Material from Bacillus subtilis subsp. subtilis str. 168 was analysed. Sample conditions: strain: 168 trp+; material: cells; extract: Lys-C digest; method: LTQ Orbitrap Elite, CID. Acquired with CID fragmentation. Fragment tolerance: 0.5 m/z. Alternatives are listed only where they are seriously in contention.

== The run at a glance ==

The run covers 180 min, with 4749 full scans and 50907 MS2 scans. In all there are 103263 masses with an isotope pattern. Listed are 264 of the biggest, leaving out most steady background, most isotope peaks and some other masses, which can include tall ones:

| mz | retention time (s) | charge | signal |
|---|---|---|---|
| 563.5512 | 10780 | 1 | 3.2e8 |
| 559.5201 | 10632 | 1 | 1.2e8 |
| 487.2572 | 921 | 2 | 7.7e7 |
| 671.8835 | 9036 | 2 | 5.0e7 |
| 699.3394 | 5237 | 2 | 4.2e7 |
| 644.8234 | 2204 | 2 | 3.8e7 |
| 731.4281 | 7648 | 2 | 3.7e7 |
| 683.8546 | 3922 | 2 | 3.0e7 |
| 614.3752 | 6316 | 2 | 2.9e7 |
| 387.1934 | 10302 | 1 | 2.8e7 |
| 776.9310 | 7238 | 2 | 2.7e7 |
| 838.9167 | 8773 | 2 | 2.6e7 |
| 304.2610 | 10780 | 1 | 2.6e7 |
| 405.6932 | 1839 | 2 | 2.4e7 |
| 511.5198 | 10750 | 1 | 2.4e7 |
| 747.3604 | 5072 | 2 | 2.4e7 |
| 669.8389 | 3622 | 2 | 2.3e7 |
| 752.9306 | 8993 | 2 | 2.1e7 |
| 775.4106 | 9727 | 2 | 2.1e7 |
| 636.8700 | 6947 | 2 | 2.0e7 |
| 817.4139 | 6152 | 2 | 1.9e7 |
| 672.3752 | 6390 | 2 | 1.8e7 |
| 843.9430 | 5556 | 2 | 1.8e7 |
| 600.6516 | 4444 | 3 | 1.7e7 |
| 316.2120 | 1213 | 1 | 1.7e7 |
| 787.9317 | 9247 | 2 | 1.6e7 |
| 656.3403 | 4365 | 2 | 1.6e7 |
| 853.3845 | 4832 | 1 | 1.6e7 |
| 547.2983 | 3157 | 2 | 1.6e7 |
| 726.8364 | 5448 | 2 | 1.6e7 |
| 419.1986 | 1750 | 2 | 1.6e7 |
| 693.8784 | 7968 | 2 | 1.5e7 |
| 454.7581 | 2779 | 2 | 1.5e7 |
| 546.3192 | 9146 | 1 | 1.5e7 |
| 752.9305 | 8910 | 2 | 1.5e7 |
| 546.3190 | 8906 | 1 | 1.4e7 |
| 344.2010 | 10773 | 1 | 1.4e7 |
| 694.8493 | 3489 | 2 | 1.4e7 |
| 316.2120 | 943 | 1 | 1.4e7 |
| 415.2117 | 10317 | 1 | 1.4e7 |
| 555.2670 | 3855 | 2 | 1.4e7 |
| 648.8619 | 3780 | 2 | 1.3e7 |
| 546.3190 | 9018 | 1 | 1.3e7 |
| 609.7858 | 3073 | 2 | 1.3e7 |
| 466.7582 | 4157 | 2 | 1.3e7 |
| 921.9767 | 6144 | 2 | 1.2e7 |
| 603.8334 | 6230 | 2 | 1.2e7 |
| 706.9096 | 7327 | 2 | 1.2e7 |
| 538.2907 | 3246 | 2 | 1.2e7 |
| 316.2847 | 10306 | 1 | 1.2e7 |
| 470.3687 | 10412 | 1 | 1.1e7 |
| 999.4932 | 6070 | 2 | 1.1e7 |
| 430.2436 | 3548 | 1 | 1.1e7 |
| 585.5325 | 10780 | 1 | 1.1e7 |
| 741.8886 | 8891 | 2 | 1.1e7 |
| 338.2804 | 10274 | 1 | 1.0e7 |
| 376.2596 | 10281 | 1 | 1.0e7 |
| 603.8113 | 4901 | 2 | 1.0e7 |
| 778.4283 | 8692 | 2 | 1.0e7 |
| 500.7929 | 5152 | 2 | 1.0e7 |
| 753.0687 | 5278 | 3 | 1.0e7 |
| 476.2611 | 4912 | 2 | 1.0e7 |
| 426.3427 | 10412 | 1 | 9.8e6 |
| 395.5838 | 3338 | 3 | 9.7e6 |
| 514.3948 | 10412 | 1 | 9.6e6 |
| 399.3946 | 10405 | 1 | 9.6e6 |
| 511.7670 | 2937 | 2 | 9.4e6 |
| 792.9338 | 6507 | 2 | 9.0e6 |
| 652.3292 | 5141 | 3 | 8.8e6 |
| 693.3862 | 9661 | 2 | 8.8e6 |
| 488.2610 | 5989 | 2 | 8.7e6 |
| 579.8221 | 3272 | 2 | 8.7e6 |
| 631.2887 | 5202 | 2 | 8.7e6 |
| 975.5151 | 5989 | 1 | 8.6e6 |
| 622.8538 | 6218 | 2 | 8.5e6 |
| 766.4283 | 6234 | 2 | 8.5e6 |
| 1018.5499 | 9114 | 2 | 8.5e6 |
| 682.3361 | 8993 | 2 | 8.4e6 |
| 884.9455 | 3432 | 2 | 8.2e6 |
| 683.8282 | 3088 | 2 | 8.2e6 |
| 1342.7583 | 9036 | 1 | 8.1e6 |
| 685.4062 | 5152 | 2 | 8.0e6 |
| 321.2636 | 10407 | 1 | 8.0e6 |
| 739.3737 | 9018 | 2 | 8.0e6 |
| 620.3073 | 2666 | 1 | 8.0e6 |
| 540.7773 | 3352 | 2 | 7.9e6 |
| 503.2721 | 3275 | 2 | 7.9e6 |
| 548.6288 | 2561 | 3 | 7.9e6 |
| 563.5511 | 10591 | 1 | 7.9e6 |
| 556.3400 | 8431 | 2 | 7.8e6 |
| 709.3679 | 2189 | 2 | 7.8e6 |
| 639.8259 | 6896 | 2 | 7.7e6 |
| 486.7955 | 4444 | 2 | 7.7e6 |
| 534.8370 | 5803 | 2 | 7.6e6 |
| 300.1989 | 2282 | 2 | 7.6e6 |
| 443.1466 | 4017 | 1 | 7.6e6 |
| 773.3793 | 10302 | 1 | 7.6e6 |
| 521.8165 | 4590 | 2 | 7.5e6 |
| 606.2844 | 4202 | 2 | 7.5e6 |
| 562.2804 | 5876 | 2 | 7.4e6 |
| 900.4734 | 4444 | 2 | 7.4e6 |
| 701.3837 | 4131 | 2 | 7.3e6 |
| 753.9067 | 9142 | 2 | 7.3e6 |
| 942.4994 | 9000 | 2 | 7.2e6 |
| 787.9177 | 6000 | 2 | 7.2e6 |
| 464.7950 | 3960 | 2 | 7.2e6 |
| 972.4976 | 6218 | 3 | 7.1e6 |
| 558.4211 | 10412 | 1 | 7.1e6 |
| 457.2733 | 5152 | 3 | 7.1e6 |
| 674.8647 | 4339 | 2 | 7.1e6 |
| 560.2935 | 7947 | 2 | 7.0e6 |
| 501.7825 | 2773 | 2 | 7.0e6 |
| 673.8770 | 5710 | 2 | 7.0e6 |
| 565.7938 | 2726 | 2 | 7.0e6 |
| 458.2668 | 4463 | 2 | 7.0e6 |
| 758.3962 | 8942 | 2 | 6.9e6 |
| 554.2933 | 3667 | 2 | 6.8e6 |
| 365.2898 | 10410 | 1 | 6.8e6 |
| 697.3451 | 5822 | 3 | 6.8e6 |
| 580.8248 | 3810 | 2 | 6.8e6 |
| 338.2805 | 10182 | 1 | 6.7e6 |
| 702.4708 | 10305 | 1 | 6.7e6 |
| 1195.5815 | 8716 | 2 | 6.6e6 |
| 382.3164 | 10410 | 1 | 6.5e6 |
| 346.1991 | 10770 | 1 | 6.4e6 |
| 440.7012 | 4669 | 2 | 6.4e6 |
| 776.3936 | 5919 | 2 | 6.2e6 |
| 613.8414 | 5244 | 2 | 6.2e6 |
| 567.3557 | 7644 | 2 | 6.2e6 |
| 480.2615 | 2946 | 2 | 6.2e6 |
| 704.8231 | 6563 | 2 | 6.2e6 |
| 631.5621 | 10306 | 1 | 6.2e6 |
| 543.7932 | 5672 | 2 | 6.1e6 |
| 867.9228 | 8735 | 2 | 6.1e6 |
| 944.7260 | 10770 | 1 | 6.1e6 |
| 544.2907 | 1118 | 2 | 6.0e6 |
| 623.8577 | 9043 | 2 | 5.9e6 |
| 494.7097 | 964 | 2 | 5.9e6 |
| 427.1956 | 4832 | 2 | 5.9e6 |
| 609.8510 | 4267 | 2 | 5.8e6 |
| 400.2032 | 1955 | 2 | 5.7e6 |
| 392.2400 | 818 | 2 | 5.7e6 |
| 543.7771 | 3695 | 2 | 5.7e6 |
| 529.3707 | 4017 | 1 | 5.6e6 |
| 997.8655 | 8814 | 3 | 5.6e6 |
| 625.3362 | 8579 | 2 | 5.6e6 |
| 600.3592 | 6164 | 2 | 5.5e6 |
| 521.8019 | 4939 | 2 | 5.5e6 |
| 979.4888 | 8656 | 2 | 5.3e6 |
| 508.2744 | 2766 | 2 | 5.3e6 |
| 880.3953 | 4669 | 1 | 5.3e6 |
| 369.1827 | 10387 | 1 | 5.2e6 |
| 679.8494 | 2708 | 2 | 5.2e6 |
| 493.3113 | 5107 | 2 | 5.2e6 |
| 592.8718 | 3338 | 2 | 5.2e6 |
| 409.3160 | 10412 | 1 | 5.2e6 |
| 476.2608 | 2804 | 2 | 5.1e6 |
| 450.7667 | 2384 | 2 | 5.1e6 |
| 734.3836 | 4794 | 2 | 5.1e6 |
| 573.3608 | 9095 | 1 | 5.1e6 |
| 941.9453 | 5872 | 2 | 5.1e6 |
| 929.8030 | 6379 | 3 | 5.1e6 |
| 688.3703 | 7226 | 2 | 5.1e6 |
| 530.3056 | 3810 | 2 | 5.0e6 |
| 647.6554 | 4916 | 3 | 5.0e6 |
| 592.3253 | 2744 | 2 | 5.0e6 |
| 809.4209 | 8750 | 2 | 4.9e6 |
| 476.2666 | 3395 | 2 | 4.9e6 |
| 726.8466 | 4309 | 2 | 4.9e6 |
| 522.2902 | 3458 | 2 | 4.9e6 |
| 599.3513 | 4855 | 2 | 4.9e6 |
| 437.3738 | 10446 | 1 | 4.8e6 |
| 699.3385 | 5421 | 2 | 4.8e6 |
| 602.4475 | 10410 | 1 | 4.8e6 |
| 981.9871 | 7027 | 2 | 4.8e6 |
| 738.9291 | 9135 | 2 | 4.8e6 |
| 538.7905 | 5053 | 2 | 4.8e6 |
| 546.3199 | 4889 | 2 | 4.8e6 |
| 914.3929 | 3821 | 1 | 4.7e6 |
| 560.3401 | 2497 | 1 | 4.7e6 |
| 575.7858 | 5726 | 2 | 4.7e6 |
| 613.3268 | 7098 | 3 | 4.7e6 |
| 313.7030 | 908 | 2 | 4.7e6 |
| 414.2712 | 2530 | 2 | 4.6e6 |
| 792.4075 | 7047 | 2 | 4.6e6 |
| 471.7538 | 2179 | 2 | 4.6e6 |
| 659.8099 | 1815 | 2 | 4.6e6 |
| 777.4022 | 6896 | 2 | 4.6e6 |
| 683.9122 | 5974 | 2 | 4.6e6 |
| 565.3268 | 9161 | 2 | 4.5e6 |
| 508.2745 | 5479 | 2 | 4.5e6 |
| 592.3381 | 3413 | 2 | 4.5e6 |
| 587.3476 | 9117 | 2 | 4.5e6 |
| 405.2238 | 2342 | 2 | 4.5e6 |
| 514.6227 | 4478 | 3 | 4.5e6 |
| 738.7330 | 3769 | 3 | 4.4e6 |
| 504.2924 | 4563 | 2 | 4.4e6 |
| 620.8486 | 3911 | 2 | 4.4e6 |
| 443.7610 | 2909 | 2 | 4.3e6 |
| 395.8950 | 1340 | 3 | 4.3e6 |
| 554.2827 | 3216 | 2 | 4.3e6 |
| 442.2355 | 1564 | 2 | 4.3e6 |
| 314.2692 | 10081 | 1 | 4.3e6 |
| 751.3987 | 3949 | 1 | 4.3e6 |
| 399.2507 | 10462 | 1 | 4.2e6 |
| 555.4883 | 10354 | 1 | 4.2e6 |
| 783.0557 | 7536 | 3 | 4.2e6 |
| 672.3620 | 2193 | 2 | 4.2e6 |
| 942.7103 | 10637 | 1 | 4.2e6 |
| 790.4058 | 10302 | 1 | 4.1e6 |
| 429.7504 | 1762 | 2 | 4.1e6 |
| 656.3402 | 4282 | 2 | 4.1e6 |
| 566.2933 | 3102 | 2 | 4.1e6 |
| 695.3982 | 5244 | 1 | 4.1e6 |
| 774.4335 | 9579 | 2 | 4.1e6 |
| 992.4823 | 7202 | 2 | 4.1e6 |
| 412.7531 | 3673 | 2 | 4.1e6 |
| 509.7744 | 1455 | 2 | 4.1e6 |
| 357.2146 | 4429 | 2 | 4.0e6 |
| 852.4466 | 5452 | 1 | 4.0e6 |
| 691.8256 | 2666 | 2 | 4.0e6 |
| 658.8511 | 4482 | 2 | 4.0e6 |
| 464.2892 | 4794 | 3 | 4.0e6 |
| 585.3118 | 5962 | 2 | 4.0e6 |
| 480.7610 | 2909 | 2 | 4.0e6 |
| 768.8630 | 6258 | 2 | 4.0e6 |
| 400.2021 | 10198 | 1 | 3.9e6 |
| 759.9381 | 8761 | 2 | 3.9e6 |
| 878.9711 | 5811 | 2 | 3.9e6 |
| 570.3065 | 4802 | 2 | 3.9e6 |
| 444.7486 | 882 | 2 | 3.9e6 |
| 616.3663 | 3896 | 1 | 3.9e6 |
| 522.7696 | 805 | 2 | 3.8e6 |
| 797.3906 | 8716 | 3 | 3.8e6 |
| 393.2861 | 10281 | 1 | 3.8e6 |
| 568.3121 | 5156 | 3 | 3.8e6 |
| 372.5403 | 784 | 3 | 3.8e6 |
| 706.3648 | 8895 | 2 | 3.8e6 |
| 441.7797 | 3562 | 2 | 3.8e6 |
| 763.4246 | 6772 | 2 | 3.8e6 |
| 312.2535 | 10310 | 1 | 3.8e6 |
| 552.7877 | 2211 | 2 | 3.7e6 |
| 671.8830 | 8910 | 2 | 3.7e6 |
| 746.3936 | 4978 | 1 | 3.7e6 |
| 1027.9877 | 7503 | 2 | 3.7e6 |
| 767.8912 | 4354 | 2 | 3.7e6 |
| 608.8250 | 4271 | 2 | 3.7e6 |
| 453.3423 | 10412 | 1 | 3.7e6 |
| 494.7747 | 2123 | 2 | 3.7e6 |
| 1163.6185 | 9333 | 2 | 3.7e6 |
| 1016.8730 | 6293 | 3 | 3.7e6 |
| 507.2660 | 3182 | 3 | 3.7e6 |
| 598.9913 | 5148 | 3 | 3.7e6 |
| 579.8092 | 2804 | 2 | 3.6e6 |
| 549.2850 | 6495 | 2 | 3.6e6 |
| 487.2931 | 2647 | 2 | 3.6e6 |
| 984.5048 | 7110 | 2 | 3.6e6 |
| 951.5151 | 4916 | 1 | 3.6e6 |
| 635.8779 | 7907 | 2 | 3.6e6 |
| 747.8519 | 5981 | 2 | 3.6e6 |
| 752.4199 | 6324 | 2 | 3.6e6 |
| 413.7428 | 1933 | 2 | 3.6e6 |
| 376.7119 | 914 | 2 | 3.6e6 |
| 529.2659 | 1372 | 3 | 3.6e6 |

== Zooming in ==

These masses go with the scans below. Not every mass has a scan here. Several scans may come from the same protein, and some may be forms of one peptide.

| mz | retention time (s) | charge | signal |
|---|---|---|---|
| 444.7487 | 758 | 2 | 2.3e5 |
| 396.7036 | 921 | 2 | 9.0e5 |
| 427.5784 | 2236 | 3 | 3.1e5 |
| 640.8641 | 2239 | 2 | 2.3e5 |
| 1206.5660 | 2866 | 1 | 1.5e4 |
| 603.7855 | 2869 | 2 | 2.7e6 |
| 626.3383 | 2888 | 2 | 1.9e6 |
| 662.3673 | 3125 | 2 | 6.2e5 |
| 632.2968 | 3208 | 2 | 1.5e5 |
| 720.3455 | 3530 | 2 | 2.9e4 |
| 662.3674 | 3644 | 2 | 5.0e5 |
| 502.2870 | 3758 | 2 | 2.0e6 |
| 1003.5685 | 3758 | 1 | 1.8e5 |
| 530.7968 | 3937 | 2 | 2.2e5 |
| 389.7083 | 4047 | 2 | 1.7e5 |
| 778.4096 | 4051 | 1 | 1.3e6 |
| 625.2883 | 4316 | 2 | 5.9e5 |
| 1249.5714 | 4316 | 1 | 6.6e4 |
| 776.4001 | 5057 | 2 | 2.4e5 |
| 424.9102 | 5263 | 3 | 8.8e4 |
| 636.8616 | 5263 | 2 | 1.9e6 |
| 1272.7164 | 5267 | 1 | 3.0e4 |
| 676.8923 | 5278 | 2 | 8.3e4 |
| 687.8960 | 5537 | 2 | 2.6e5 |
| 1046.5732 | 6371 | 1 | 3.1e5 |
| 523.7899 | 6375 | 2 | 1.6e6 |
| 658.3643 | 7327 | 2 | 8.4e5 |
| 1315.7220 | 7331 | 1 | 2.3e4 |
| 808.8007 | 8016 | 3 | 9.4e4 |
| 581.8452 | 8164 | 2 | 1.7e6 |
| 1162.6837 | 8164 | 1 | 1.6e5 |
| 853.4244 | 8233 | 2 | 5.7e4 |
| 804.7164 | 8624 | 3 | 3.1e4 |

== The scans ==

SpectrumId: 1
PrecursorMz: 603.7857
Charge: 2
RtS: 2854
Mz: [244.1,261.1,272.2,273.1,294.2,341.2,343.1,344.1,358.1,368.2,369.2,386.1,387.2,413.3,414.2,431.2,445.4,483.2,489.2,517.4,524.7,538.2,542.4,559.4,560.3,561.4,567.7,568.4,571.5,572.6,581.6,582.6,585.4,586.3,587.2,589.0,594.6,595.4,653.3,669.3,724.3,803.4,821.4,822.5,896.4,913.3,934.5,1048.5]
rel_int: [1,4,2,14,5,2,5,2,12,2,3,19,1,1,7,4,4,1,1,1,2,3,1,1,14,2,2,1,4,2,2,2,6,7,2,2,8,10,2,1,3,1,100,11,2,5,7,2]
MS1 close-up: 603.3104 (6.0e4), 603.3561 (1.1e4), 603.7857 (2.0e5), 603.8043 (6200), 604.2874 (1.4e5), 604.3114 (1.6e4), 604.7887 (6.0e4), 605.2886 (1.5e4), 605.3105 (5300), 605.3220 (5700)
Best hit: TGNLPADEDFK
Confidence: 0.99
Peak identities:
| m/z | ion |
|---|---|
| 294.2 | y2 |
| 538.2 | y4 |
| 653.3 | y5 |
| 724.3 | y6 |
| 821.4 | y7 |
| 934.5 | y8 |
| 1048.5 | y9 |
| 273.1 | b3 |
| 386.1 | b4 |
| 669.3 | b7 |
| 913.3 | b9 |
| 369.2 | b4-NH3 |
| 358.1 | a4 |
| 594.6 | prec-H2O++ |
| 387.2 | b4 isotope |
| 822.5 | y7 isotope |

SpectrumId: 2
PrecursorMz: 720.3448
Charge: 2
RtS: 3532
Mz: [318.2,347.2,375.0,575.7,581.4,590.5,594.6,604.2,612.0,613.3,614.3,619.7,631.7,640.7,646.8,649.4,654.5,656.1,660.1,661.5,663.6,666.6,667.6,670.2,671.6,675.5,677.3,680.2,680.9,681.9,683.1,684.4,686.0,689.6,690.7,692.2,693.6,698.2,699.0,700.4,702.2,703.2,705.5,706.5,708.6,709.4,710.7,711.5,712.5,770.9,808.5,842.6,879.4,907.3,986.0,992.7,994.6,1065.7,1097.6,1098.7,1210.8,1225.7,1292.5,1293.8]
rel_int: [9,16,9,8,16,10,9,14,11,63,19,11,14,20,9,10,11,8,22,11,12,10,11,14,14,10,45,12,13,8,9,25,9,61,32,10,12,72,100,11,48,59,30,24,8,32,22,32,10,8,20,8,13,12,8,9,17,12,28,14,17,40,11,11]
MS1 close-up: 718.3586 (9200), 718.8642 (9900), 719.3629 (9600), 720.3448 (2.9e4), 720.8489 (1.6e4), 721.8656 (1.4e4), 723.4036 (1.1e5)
Best hit: TIC(+57.02)ADAVQYAAEK
Confidence: 0.99
Peak identities:
| m/z | ion |
|---|---|
| 581.4 | y5 |
| 709.4 | y6 |
| 808.5 | y7 |
| 879.4 | y8 |
| 994.6 | y9 |
| 1065.7 | y10 |
| 1225.7 | y11 |
| 613.3 | y11++ |
| 1293.8 | b12 |
| 347.2 | a3 or y3 |
| 711.5 | prec-H2O++ |

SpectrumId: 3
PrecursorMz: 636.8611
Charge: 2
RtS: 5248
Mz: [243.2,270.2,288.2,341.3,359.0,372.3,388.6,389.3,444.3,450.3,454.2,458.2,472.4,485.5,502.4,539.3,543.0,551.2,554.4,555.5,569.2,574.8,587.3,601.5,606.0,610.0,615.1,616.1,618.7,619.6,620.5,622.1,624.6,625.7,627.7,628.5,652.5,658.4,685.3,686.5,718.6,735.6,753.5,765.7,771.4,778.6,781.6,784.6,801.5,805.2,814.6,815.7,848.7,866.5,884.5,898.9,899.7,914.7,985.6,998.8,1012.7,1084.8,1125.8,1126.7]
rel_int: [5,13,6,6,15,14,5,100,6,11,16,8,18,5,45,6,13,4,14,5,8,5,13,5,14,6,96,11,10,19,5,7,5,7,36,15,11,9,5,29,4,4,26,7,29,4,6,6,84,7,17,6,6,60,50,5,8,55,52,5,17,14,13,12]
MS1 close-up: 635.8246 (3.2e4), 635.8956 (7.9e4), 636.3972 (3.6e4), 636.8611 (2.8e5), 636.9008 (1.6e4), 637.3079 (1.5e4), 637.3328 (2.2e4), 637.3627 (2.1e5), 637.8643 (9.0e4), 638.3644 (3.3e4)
Best hit: TSVAIDAILNQK
Confidence: 0.99
Peak identities:
| m/z | ion |
|---|---|
| 389.3 | y3 |
| 502.4 | y4 |
| 686.5 | y6 |
| 801.5 | y7 |
| 914.7 | y8 |
| 985.6 | y9 |
| 1084.8 | y10 |
| 543.0 | y10++ |
| 288.2 | b3 |
| 472.4 | b5 |
| 587.3 | b6 |
| 658.4 | b7 |
| 771.4 | b8 |
| 884.5 | b9 |
| 998.8 | b10 |
| 372.3 | y3-NH3 |
| 270.2 | b3-H2O |
| 341.3 | b4-H2O |
| 753.5 | b8-H2O |
| 866.5 | b9-H2O |
| 444.3 | a5 |
| 627.7 | prec-H2O++ |

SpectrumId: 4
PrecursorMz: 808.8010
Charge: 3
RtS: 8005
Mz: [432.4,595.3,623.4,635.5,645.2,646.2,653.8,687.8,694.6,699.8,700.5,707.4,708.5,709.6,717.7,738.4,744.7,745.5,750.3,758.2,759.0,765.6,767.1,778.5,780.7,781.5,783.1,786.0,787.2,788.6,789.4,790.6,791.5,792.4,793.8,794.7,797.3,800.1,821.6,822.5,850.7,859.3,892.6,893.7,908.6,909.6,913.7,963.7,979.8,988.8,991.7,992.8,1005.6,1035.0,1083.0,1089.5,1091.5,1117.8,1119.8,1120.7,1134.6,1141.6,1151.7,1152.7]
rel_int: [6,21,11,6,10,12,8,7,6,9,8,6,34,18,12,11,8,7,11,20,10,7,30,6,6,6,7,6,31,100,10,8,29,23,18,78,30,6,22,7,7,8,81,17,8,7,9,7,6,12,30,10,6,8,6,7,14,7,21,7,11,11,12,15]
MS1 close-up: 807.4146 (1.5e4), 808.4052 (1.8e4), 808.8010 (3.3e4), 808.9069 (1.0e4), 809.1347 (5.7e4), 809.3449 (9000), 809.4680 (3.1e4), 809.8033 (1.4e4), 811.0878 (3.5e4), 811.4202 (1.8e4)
Best hit: QDLNKPLPVEK(+43.01)QVAILYALTK
Confidence: 0.90
Peak identities:
| m/z | ion |
|---|---|
| 432.4 | y4 |
| 595.3 | y5 |
| 708.5 | y6 |
| 821.6 | y7 |
| 892.6 | y8 |
| 991.7 | y9 |
| 1119.8 | y10 |
| 913.7 | y16++ |
| 1035.0 | y18++ |
| 1091.5 | y19++ |
| 1005.6 | b9 |
| 1134.6 | b10 |
| 653.8 | b11++ |
| 717.7 | b12++ |
| 767.1 | b13++ |
| 859.3 | b15++ |
| 791.5 | b7-H2O |
| 758.2 | b13-H2O++ |
| 793.8 | b14-H2O++ |
| 781.5 | a7 |
| 709.6 | y6 isotope |
| 822.5 | y7 isotope |
| 893.7 | y8 isotope |
| 992.8 | y9 isotope |
| 1120.7 | y10 isotope |

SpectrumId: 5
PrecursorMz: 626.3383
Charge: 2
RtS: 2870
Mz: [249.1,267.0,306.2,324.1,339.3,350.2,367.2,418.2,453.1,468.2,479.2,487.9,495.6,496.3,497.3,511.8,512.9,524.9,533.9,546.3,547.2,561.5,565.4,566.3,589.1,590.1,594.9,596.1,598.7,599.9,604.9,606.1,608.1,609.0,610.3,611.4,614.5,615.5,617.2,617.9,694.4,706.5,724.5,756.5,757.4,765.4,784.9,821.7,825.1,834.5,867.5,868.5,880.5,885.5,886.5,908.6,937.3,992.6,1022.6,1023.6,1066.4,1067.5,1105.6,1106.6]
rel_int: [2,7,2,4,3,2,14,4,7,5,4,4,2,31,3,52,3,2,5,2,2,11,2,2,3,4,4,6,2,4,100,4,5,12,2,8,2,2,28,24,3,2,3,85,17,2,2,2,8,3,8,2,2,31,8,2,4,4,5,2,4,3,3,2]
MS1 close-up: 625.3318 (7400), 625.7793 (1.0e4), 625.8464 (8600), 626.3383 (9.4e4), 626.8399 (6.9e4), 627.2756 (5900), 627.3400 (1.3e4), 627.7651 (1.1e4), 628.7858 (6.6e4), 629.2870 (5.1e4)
Best hit: (+43.01)-SVHEPLQTGIK
Confidence: 0.85
Could also be: anything else 0.15
Peak identities:
| m/z | ion |
|---|---|
| 418.2 | y4 |
| 546.3 | y5 |
| 756.5 | y7 |
| 885.5 | y8 |
| 1022.6 | y9 |
| 511.8 | y9++ |
| 561.5 | y10++ |
| 367.2 | b3 |
| 496.3 | b4 |
| 834.5 | b7 |
| 992.6 | b9 |
| 1105.6 | b10 |
| 867.5 | y8-H2O |
| 339.3 | a3 |
| 468.2 | a4 |
| 617.2 | prec-H2O++ |
| 497.3 | b4 isotope |
| 757.4 | y7 isotope |
| 886.5 | y8 isotope |
| 1023.6 | y9 isotope |
| 1106.6 | b10 isotope |

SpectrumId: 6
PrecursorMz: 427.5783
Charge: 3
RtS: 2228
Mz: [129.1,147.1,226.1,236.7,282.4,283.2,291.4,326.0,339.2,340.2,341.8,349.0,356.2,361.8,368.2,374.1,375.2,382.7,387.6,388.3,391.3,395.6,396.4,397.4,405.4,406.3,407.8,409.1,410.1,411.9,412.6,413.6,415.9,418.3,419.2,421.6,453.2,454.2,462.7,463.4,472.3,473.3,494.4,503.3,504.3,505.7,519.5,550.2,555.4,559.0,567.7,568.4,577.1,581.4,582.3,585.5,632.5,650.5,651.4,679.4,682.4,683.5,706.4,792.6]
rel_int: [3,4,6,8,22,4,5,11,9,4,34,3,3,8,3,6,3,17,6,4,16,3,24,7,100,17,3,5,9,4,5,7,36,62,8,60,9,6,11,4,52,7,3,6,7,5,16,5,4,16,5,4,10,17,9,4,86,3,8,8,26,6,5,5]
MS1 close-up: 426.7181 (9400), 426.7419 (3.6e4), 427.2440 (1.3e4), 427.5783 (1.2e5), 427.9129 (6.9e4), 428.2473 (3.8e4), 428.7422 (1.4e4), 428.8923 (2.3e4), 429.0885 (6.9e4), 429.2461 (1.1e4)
Relative to scan 4, the neutral mass is about 1143.67 Da lighter. Shifted by that mass, divided by the ion's charge: scan 4's y16++ to 341.8 (y6++ here), y18++ to 462.7 (y8++ here), y19++ to 519.5 (y9++ here).
Best hit: QDLNKPLPVEK
Confidence: 0.99
Peak identities:
| m/z | ion |
|---|---|
| 147.1 | y1 |
| 472.3 | y4 |
| 585.5 | y5 |
| 682.4 | y6 |
| 341.8 | y6++ |
| 462.7 | y8++ |
| 519.5 | y9++ |
| 577.1 | y10++ |
| 405.4 | b7++ |
| 503.3 | b9++ |
| 226.1 | b2-H2O |
| 339.2 | b3-H2O |
| 453.2 | b4-H2O |
| 581.4 | b5-H2O |
| 396.4 | b7-H2O++ |
| 559.0 | b10-H2O++ |
| 421.6 | prec-H2O+++ |
| 473.3 | y4 isotope |
| 683.5 | y6 isotope |

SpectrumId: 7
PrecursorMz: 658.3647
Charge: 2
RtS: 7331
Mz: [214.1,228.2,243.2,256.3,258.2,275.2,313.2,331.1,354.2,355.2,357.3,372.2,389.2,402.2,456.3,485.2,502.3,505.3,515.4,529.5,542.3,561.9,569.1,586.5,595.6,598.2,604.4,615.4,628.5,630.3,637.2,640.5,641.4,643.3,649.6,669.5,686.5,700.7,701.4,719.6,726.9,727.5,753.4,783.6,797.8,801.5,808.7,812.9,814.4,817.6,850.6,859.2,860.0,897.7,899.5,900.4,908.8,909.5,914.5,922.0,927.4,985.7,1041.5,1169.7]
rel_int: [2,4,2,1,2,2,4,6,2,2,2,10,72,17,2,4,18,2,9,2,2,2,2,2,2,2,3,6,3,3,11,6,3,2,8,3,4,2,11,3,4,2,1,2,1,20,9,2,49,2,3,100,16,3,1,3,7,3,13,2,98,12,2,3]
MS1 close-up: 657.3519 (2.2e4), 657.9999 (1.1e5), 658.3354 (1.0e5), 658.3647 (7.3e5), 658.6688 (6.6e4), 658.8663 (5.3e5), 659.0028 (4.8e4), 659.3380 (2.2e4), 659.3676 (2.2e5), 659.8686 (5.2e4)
Against scan 3, the neutral mass is about 43.01 Da heavier. The peaks in common include scan 3's y3, y4, y6, y7, y8 and y9. Shifted by that mass: scan 3's b3 to 331.1, b5 to 515.4, b6 to 630.3, b7 to 701.4, b8 to 814.4.
Best hit: (+43.01)-TSVAIDAILNQK
Confidence: 0.90
Peak identities:
| m/z | ion |
|---|---|
| 275.2 | y2 |
| 389.2 | y3 |
| 502.3 | y4 |
| 615.4 | y5 |
| 686.5 | y6 |
| 801.5 | y7 |
| 914.5 | y8 |
| 985.7 | y9 |
| 586.5 | y11++ |
| 331.1 | b3 |
| 402.2 | b4 |
| 515.4 | b5 |
| 630.3 | b6 |
| 701.4 | b7 |
| 814.4 | b8 |
| 927.4 | b9 |
| 1169.7 | b11 |
| 258.2 | y2-NH3 |
| 372.2 | y3-NH3 |
| 485.2 | y4-NH3 |
| 669.5 | y6-NH3 |
| 313.2 | b3-H2O |
| 649.6 | prec-H2O++ |

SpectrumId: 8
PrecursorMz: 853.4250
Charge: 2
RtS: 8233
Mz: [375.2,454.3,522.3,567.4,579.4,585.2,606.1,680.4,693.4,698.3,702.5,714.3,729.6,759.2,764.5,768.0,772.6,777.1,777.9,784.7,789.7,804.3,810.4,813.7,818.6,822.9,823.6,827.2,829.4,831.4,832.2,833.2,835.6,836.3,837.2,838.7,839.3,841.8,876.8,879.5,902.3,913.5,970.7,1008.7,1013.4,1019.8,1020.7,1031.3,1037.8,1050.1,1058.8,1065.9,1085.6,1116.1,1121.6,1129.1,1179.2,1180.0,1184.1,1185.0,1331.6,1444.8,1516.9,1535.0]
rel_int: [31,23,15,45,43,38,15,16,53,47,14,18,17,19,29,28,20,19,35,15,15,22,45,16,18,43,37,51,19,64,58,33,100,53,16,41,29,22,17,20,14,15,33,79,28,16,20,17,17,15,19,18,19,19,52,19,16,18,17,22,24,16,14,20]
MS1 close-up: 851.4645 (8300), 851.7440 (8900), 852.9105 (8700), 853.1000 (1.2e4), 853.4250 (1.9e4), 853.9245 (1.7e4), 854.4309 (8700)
Best hit: (+43.01)-QAQTLLDEANGFIDK
Confidence: 0.90
Peak identities:
| m/z | ion |
|---|---|
| 375.2 | y3 |
| 522.3 | y4 |
| 579.4 | y5 |
| 693.4 | y6 |
| 764.5 | y7 |
| 1008.7 | y9 |
| 1121.6 | y10 |
| 1535.0 | y14 |
| 768.0 | y14++ |
| 585.2 | b5 |
| 698.3 | b6 |
| 1013.4 | b9 |
| 1331.6 | b12 |
| 1444.8 | b13 |
| 454.3 | b4-H2O |
| 567.4 | b5-H2O |
| 680.4 | b6-H2O |

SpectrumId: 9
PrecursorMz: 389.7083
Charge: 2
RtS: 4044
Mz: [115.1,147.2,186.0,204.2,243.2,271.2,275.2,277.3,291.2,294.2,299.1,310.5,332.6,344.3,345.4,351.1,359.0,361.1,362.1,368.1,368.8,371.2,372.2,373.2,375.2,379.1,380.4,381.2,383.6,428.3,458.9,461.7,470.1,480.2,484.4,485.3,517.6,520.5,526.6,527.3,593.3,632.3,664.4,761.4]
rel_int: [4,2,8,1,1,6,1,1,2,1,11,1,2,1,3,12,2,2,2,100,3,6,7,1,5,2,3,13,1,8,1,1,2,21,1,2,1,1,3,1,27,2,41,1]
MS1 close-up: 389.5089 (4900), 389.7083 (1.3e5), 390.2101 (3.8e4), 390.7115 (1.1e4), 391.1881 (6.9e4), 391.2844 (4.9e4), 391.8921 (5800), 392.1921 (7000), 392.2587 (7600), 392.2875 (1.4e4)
Best hit: (+43.01)-AAIEGFK
Confidence: 0.90
Peak identities:
| m/z | ion |
|---|---|
| 147.2 | y1 |
| 351.1 | y3 |
| 480.2 | y4 |
| 593.3 | y5 |
| 664.4 | y6 |
| 115.1 | b1 |
| 186.0 | b2 |
| 299.1 | b3 |
| 428.3 | b4 |
| 632.3 | b6 |
| 271.2 | a3 |

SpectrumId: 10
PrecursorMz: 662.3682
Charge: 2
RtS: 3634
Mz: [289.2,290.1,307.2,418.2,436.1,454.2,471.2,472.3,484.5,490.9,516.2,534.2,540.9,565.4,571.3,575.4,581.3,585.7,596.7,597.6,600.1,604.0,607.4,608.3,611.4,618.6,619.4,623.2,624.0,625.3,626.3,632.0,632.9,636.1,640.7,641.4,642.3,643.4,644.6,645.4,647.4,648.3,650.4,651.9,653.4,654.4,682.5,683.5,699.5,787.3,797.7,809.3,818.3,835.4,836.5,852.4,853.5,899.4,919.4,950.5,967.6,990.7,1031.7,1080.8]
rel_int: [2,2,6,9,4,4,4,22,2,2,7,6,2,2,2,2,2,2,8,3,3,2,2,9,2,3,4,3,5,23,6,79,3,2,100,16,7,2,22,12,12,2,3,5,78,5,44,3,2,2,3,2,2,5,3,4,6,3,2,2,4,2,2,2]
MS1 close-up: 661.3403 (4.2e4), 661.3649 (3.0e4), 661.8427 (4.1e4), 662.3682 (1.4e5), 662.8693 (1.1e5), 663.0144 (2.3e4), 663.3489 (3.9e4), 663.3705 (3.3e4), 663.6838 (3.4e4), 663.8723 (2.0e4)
Against scan 6, the neutral mass is about 43.01 Da heavier. Recurring here: scan 6's y4 and y6. Moved by the same mass, divided by the ion's charge: that scan's y8++ to 484.5, y9++ to 540.9.
Best hit: QDLNK(+43.01)PLPVEK
Confidence: 0.90
Peak identities:
| m/z | ion |
|---|---|
| 472.3 | y4 |
| 682.5 | y6 |
| 853.5 | y7 |
| 967.6 | y8 |
| 484.5 | y8++ |
| 540.9 | y9++ |
| 471.2 | b4 |
| 852.4 | b7 |
| 950.5 | y8-NH3 |
| 625.3 | b5-NH3 |
| 653.4 | prec-H2O++ |
| 626.3 | b5-NH3 isotope |
| 683.5 | y6 isotope |

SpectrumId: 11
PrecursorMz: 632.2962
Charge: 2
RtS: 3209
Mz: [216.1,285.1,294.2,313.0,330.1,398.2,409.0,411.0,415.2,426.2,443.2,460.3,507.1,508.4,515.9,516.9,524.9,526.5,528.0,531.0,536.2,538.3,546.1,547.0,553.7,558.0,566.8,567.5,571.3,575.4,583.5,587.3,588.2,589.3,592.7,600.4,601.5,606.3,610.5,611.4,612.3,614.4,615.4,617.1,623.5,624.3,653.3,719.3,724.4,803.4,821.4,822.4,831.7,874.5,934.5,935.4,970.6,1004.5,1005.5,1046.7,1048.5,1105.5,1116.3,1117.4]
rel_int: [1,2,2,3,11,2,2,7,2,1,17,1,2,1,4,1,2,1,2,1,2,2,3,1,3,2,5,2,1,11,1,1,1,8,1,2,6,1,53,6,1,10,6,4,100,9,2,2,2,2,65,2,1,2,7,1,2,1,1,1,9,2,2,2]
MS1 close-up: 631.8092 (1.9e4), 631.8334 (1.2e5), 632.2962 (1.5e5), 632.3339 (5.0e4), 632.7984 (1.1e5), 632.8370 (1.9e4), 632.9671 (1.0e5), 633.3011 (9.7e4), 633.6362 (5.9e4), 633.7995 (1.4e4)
Compared with scan 1, this peptide measures about 57.02 Da heavier. Shared peaks include that scan's y4, y5, y7, y8 and y9. Moved by the same mass: scan 1's b3 to 330.1, b4 to 443.2.
Best hit: (+57.02)-TGNLPADEDFK
Confidence: 0.85
Could also be: anything else 0.15
Peak identities:
| m/z | ion |
|---|---|
| 538.3 | y4 |
| 653.3 | y5 |
| 821.4 | y7 |
| 934.5 | y8 |
| 1048.5 | y9 |
| 330.1 | b3 |
| 443.2 | b4 |
| 515.9 | y9-H2O++ |
| 313.0 | b3-NH3 |
| 415.2 | a4 |
| 623.5 | prec-H2O++ |
| 822.4 | y7 isotope |
| 935.4 | y8 isotope |

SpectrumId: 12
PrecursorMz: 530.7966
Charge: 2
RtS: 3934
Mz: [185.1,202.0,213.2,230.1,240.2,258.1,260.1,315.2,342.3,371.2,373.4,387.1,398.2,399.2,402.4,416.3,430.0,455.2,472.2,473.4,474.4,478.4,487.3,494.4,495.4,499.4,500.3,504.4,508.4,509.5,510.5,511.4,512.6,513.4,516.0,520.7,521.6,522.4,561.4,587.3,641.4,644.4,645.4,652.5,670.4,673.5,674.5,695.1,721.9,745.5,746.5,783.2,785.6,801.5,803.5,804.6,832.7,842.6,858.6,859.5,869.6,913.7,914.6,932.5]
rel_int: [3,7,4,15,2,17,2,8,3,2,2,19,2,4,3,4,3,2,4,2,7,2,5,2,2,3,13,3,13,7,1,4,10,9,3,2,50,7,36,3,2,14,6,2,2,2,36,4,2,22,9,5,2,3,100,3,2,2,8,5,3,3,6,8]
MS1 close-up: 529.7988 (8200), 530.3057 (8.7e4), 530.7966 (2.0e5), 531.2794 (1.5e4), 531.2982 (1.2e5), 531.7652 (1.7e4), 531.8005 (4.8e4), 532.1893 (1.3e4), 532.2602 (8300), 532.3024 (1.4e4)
Best hit: (+57.02)-AEEISTLIK
Confidence: 0.65
Could also be: AE(+57.02)EISTLIK 0.05; anything else 0.30
Localization is not certain.
Peak identities for the first candidate:
| m/z | ion |
|---|---|
| 260.1 | y2 |
| 373.4 | y3 |
| 474.4 | y4 |
| 561.4 | y5 |
| 674.5 | y6 |
| 803.5 | y7 |
| 402.4 | y7++ |
| 932.5 | y8 |
| 258.1 | b2 |
| 387.1 | b3 |
| 500.3 | b4 |
| 587.3 | b5 |
| 801.5 | b7 |
| 785.6 | y7-H2O |
| 240.2 | b2-H2O |
| 670.4 | b6-H2O |
| 230.1 | a2 |
| 521.6 | prec-H2O++ |
| 804.6 | y7 isotope |

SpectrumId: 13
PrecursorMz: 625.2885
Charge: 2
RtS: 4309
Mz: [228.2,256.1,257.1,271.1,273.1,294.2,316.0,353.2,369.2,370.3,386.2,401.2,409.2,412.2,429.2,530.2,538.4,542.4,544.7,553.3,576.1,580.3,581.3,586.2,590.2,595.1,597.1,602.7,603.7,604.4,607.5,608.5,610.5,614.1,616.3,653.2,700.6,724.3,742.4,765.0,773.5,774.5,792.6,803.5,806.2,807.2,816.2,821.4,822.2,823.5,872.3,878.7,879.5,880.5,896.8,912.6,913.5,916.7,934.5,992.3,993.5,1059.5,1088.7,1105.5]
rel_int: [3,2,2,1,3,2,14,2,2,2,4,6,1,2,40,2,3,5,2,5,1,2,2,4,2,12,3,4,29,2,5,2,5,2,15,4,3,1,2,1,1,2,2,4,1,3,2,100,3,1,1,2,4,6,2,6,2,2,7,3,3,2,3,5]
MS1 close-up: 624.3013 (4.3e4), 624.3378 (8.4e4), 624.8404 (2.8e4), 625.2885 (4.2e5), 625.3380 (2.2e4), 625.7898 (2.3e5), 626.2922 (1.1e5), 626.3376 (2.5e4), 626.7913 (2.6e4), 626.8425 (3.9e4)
Relative to scan 11, the neutral mass is about 14.02 Da lighter. Recurring here: that scan's y4, y5, y7 and y8. Shifted by that mass: that scan's b3 to 316.0, b4 to 429.2.
Best hit: (+43.01)-TGNLPADEDFK
Confidence: 0.90
Peak identities:
| m/z | ion |
|---|---|
| 538.4 | y4 |
| 653.2 | y5 |
| 821.4 | y7 |
| 934.5 | y8 |
| 1105.5 | y10 |
| 553.3 | y10++ |
| 316.0 | b3 |
| 429.2 | b4 |
| 597.1 | b6 |
| 803.5 | y7-H2O |
| 412.2 | b4-NH3 |
| 401.2 | a4 |
| 616.3 | prec-H2O++ |
| 822.2 | y7 isotope |

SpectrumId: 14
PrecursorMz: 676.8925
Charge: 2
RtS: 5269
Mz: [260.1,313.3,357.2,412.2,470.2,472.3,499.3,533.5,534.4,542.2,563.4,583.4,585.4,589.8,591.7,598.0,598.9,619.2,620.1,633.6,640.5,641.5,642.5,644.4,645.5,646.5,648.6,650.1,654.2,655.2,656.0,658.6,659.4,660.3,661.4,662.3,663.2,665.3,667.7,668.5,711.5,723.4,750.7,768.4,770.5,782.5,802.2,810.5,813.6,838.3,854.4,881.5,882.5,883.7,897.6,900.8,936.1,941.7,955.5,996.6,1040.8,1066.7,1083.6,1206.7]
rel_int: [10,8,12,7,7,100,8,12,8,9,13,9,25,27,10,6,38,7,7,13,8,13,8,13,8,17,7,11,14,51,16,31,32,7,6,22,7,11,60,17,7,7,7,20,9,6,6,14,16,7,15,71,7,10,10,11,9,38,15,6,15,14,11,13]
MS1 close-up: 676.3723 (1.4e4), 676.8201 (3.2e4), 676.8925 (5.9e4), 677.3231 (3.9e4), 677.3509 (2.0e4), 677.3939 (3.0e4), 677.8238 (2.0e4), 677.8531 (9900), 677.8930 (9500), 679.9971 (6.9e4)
Best hit: VAAAVQEVLPDIK
Confidence: 0.99
Peak identities:
| m/z | ion |
|---|---|
| 260.1 | y2 |
| 472.3 | y4 |
| 585.4 | y5 |
| 813.6 | y7 |
| 941.7 | y8 |
| 1040.8 | y9 |
| 313.3 | b4 |
| 412.2 | b5 |
| 768.4 | b8 |
| 881.5 | b9 |
| 1206.7 | b12 |
| 357.2 | y3-H2O |
| 667.7 | prec-H2O++ |
| 882.5 | b9 isotope |

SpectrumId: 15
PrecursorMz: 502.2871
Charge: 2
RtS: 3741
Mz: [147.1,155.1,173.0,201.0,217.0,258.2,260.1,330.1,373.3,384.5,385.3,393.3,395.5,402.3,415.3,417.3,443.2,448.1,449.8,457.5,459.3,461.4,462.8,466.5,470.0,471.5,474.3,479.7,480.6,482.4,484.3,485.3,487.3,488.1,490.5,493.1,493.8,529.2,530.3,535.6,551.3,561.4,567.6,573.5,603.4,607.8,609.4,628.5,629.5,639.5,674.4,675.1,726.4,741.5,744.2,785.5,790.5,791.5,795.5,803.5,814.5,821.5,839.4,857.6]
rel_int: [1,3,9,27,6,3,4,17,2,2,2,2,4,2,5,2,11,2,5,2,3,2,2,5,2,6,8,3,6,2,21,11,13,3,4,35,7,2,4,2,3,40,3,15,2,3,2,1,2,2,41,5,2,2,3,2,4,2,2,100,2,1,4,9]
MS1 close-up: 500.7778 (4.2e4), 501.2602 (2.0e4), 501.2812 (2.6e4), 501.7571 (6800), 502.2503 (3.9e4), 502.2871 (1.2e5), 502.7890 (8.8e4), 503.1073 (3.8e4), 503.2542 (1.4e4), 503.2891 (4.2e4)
Best hit: AEEISTLIK
Confidence: 0.99
Peak identities:
| m/z | ion |
|---|---|
| 147.1 | y1 |
| 260.1 | y2 |
| 373.3 | y3 |
| 474.3 | y4 |
| 561.4 | y5 |
| 674.4 | y6 |
| 803.5 | y7 |
| 402.3 | y7++ |
| 201.0 | b2 |
| 330.1 | b3 |
| 443.2 | b4 |
| 530.3 | b5 |
| 744.2 | b7 |
| 857.6 | b8 |
| 785.5 | y7-H2O |
| 726.4 | b7-H2O |
| 839.4 | b8-H2O |
| 173.0 | a2 |
| 493.1 | prec-H2O++ |

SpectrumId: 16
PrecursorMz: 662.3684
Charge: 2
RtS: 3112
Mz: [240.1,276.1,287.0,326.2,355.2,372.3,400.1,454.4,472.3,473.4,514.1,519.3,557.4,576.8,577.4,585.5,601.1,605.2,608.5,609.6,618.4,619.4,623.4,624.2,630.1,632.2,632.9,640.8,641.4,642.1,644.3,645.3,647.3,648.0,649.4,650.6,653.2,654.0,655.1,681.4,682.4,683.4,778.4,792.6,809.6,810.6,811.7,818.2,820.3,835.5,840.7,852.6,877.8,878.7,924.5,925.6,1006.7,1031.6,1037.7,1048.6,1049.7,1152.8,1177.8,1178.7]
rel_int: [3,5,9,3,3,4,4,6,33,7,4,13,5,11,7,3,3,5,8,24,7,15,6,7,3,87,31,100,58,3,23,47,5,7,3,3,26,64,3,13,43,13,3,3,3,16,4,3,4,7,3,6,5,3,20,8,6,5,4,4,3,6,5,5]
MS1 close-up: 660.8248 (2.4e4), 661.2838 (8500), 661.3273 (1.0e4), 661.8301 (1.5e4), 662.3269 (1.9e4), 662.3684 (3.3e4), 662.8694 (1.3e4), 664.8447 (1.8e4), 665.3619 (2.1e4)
Same precursor as scan 10, but 9 min earlier. A modification may sit on another residue here, which would move the fragments between the two sites. Shared peaks include scan 10's b7, y4 and y6.
Best hit: (+43.01)-QDLNKPLPVEK
Confidence: 0.90
Peak identities:
| m/z | ion |
|---|---|
| 276.1 | y2 |
| 472.3 | y4 |
| 585.5 | y5 |
| 682.4 | y6 |
| 810.6 | y7 |
| 924.5 | y8 |
| 1037.7 | y9 |
| 519.3 | y9++ |
| 1152.8 | y10 |
| 576.8 | y10++ |
| 287.0 | b2 |
| 400.1 | b3 |
| 514.1 | b4 |
| 852.6 | b7 |
| 1048.6 | b9 |
| 792.6 | y7-H2O |
| 835.5 | b7-NH3 |
| 1031.6 | b9-NH3 |
| 372.3 | a3 |
| 653.2 | prec-H2O++ |
| 473.4 | y4 isotope |
| 683.4 | y6 isotope |
| 811.7 | y7 isotope |
| 925.6 | y8 isotope |
| 1049.7 | b9 isotope |

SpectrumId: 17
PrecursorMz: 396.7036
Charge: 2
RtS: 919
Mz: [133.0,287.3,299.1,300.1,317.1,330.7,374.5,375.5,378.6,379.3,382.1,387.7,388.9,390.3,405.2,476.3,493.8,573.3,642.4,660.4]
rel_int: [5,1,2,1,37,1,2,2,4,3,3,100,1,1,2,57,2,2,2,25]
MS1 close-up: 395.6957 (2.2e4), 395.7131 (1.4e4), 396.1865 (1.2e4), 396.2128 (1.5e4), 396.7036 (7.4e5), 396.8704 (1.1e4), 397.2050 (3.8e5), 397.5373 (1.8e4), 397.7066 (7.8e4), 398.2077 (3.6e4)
Best hit: RTFAPSN
Confidence: 0.99
Peak identities:
| m/z | ion |
|---|---|
| 133.0 | y1 |
| 317.1 | y3 |
| 405.2 | b3 |
| 476.3 | b4 |
| 573.3 | b5 |
| 660.4 | b6 |
| 299.1 | y3-H2O |
| 387.7 | prec-H2O++ |

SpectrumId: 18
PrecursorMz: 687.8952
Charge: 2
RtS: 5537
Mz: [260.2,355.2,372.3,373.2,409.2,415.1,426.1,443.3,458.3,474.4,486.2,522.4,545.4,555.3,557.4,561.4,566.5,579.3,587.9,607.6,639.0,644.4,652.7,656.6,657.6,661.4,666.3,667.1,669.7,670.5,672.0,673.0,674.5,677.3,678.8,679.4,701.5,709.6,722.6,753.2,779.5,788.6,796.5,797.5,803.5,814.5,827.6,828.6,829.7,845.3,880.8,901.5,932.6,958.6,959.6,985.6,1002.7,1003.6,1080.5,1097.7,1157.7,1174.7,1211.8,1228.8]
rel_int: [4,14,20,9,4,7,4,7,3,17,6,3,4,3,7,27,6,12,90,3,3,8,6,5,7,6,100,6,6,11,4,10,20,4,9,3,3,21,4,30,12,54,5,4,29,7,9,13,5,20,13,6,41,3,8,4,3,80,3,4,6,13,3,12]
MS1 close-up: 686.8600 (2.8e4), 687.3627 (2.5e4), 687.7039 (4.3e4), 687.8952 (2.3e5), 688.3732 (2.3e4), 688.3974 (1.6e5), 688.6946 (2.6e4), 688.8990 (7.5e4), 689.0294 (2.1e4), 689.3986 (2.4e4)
Best hit: no reliable match

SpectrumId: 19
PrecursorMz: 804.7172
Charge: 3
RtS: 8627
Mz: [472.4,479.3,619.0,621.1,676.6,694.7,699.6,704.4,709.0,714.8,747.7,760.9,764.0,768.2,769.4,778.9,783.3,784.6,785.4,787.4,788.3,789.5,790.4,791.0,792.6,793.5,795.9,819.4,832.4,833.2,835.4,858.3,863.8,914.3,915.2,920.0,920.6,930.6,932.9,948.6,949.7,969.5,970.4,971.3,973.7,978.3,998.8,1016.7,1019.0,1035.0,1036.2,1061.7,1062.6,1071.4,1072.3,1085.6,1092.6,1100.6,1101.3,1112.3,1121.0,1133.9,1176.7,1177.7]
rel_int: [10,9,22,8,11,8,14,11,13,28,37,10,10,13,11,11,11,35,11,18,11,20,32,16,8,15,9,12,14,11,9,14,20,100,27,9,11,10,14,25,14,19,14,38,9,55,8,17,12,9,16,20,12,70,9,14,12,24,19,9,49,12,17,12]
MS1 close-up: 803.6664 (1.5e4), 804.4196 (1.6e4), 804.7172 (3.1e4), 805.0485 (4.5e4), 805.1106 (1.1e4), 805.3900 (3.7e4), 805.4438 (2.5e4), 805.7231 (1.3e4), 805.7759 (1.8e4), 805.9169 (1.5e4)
Best hit: (+43.01)-EADLILHLIDSSNEDYAGHEK
Confidence: 0.80
Could also be: anything else 0.20
Peak identities:
| m/z | ion |
|---|---|
| 704.4 | y6 |
| 819.4 | y7 |
| 619.0 | y11++ |
| 789.5 | y14++ |
| 858.3 | y15++ |
| 914.3 | y16++ |
| 971.3 | y17++ |
| 1121.0 | y20++ |
| 747.7 | y20+++ |
| 472.4 | b4 |
| 835.4 | b7 |
| 1061.7 | b9 |
| 1176.7 | b10 |
| 1133.9 | b20++ |
| 930.6 | b8-H2O or y8-H2O |
| 948.6 | y8 or b8 |
| 1177.7 | b10 isotope |

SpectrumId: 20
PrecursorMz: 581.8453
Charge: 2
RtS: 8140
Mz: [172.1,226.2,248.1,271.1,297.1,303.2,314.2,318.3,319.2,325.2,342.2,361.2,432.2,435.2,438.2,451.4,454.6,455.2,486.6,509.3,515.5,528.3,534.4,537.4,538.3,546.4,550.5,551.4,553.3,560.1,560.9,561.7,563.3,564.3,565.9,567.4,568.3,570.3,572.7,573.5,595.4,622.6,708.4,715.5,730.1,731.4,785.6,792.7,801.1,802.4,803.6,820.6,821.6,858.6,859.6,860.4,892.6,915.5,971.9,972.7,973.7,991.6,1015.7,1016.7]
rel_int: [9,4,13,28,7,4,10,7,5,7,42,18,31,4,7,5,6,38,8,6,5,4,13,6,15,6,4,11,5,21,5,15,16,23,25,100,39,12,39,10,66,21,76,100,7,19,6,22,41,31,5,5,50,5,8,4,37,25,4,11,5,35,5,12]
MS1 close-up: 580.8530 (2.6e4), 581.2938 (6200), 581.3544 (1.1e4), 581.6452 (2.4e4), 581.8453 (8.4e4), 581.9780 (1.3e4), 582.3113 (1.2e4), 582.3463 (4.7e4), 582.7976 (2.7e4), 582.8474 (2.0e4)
Against scan 4, the neutral mass is about 1261.71 Da lighter. The peaks in common include that scan's y4, y5, y6, y7, y8 and y9.
Best hit: (+43.01)-QVAILYALTK
Confidence: 0.90
Peak identities:
| m/z | ion |
|---|---|
| 248.1 | y2 |
| 361.2 | y3 |
| 432.2 | y4 |
| 595.4 | y5 |
| 708.4 | y6 |
| 821.6 | y7 |
| 892.6 | y8 |
| 991.6 | y9 |
| 172.1 | b1 |
| 271.1 | b2 |
| 342.2 | b3 |
| 455.2 | b4 |
| 731.4 | b6 |
| 802.4 | b7 |
| 915.5 | b8 |
| 1016.7 | b9 |
| 325.2 | b3-NH3 |
| 438.2 | b4-NH3 |
| 314.2 | a3 |
| 572.7 | prec-H2O++ |

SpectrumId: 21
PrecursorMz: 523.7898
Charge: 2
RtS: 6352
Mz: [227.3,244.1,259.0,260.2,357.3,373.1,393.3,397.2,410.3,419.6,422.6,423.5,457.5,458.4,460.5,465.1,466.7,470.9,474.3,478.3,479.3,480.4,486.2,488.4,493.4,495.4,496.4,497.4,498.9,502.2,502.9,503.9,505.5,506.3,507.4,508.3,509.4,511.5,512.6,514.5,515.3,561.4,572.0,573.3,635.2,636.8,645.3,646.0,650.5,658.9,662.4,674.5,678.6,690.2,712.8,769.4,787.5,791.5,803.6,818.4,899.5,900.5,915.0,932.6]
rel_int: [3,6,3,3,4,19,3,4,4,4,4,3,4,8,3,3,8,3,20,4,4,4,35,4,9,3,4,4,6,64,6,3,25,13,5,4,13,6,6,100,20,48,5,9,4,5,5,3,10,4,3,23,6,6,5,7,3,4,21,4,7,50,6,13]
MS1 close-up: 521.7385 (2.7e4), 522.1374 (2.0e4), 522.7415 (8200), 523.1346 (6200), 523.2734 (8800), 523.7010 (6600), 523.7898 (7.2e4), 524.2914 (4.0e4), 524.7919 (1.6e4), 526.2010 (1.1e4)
Relative to scan 15, the neutral mass is about 43.01 Da heavier. Recurring here: scan 15's y2, y4, y5, y6 and y7. Moved by the same mass: scan 15's b2 to 244.1, b3 to 373.1, b4 to 486.2, b5 to 573.3, b7 to 787.5.
Best hit: (+43.01)-AEEISTLIK
Confidence: 0.90
Peak identities:
| m/z | ion |
|---|---|
| 260.2 | y2 |
| 474.3 | y4 |
| 561.4 | y5 |
| 674.5 | y6 |
| 803.6 | y7 |
| 932.6 | y8 |
| 466.7 | y8++ |
| 244.1 | b2 |
| 373.1 | b3 |
| 486.2 | b4 |
| 573.3 | b5 |
| 787.5 | b7 |
| 900.5 | b8 |
| 769.4 | b7-H2O |
| 514.5 | prec-H2O++ |

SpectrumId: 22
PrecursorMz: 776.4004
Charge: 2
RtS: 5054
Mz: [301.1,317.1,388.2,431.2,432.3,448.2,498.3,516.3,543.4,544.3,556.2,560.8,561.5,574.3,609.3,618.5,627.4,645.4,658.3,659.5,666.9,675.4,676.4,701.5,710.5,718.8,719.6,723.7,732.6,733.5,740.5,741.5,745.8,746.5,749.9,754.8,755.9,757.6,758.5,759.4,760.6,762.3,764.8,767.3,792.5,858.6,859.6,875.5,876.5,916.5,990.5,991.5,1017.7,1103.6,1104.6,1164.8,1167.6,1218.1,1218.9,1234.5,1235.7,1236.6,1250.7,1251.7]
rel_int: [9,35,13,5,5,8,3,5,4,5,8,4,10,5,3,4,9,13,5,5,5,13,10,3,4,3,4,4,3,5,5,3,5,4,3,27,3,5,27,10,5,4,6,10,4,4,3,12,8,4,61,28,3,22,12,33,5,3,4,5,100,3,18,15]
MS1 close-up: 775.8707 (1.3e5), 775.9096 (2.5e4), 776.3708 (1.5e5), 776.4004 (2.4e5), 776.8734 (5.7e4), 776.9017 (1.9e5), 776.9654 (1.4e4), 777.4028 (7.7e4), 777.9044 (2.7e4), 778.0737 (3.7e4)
Compared with scan 17, this peptide measures about 759.39 Da heavier. Recurring here: scan 17's y3. Shifted by that mass: scan 17's b3 to 1164.8 (b10 here), b4 to 1235.7 (b11 here).
Best hit: (+43.01)-AAIEGFKRTFAPSN
Confidence: 0.70
Could also be: AAIEGFK(+43.01)RTFAPSN 0.20
Localization is not certain.
Peak identities for the first candidate:
| m/z | ion |
|---|---|
| 317.1 | y3 |
| 388.2 | y4 |
| 792.5 | y7 |
| 627.4 | y11++ |
| 719.6 | y13++ |
| 916.5 | b8 |
| 1017.7 | b9 |
| 1164.8 | b10 |
| 1235.7 | b11 |
| 767.3 | prec-H2O++ |

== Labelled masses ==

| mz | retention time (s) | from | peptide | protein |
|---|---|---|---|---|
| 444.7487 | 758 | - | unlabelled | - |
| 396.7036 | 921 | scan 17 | RTFAPSN | atpA |
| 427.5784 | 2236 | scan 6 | QDLNKPLPVEK | atpA |
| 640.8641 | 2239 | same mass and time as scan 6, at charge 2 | QDLNKPLPVEK | atpA |
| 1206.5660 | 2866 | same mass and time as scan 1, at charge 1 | TGNLPADEDFK | atpA |
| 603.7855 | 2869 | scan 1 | TGNLPADEDFK | atpA |
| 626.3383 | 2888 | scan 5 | (+43.01)-SVHEPLQTGIK | atpA |
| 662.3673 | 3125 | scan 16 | (+43.01)-QDLNKPLPVEK | atpA |
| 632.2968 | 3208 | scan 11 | (+57.02)-TGNLPADEDFK | atpA |
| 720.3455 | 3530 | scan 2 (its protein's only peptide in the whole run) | TIC(+57.02)ADAVQYAAEK | ycbU (rests on one peptide) |
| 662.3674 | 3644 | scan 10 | QDLNK(+43.01)PLPVEK | atpA |
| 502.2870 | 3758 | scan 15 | AEEISTLIK | atpA |
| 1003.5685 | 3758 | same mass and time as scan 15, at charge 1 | AEEISTLIK | atpA |
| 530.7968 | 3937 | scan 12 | (+57.02)-AEEISTLIK (uncertain) | atpA, if the peptide is right |
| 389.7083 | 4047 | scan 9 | (+43.01)-AAIEGFK | atpA |
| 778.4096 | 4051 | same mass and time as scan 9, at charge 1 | (+43.01)-AAIEGFK | atpA |
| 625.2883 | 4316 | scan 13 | (+43.01)-TGNLPADEDFK | atpA |
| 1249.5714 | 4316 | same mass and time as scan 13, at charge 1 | (+43.01)-TGNLPADEDFK | atpA |
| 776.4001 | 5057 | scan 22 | (+43.01)-AAIEGFKRTFAPSN (site uncertain) | atpA |
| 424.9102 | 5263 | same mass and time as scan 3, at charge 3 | TSVAIDAILNQK | atpA |
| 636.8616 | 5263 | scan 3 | TSVAIDAILNQK | atpA |
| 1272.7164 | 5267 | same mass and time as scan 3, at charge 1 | TSVAIDAILNQK | atpA |
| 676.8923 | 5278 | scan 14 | VAAAVQEVLPDIK | murQ |
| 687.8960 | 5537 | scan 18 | unlabelled | - |
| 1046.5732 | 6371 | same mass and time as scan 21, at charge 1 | (+43.01)-AEEISTLIK | atpA |
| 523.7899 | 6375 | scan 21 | (+43.01)-AEEISTLIK | atpA |
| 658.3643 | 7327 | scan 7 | (+43.01)-TSVAIDAILNQK | atpA |
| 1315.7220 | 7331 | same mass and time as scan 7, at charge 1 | (+43.01)-TSVAIDAILNQK | atpA |
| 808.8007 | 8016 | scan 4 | QDLNKPLPVEK(+43.01)QVAILYALTK | atpA |
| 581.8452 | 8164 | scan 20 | (+43.01)-QVAILYALTK | atpA |
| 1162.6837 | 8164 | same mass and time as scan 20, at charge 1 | (+43.01)-QVAILYALTK | atpA |
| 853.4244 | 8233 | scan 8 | (+43.01)-QAQTLLDEANGFIDK | murQ |
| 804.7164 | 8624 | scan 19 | (+43.01)-EADLILHLIDSSNEDYAGHEK (uncertain) | hflX, if the peptide is right |

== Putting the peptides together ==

- Scans 1, 3, 4, 5, 6, 7, 9, 10, 11, 13, 15, 16, 17, 20, 21 and 22: 10 peptides of ATP synthase subunit alpha (atpA, P37808). These scans cover residues 5-13, 141-151, 176-187, 422-442 and 478-502 of its 502 residues. Scan 12 may belong here too.
- Scans 8 and 14: 2 peptides of N-acetylmuramic acid 6-phosphate etherase (murQ, Q45582). These scans cover residues 41-53 and 283-297 of its 304 residues.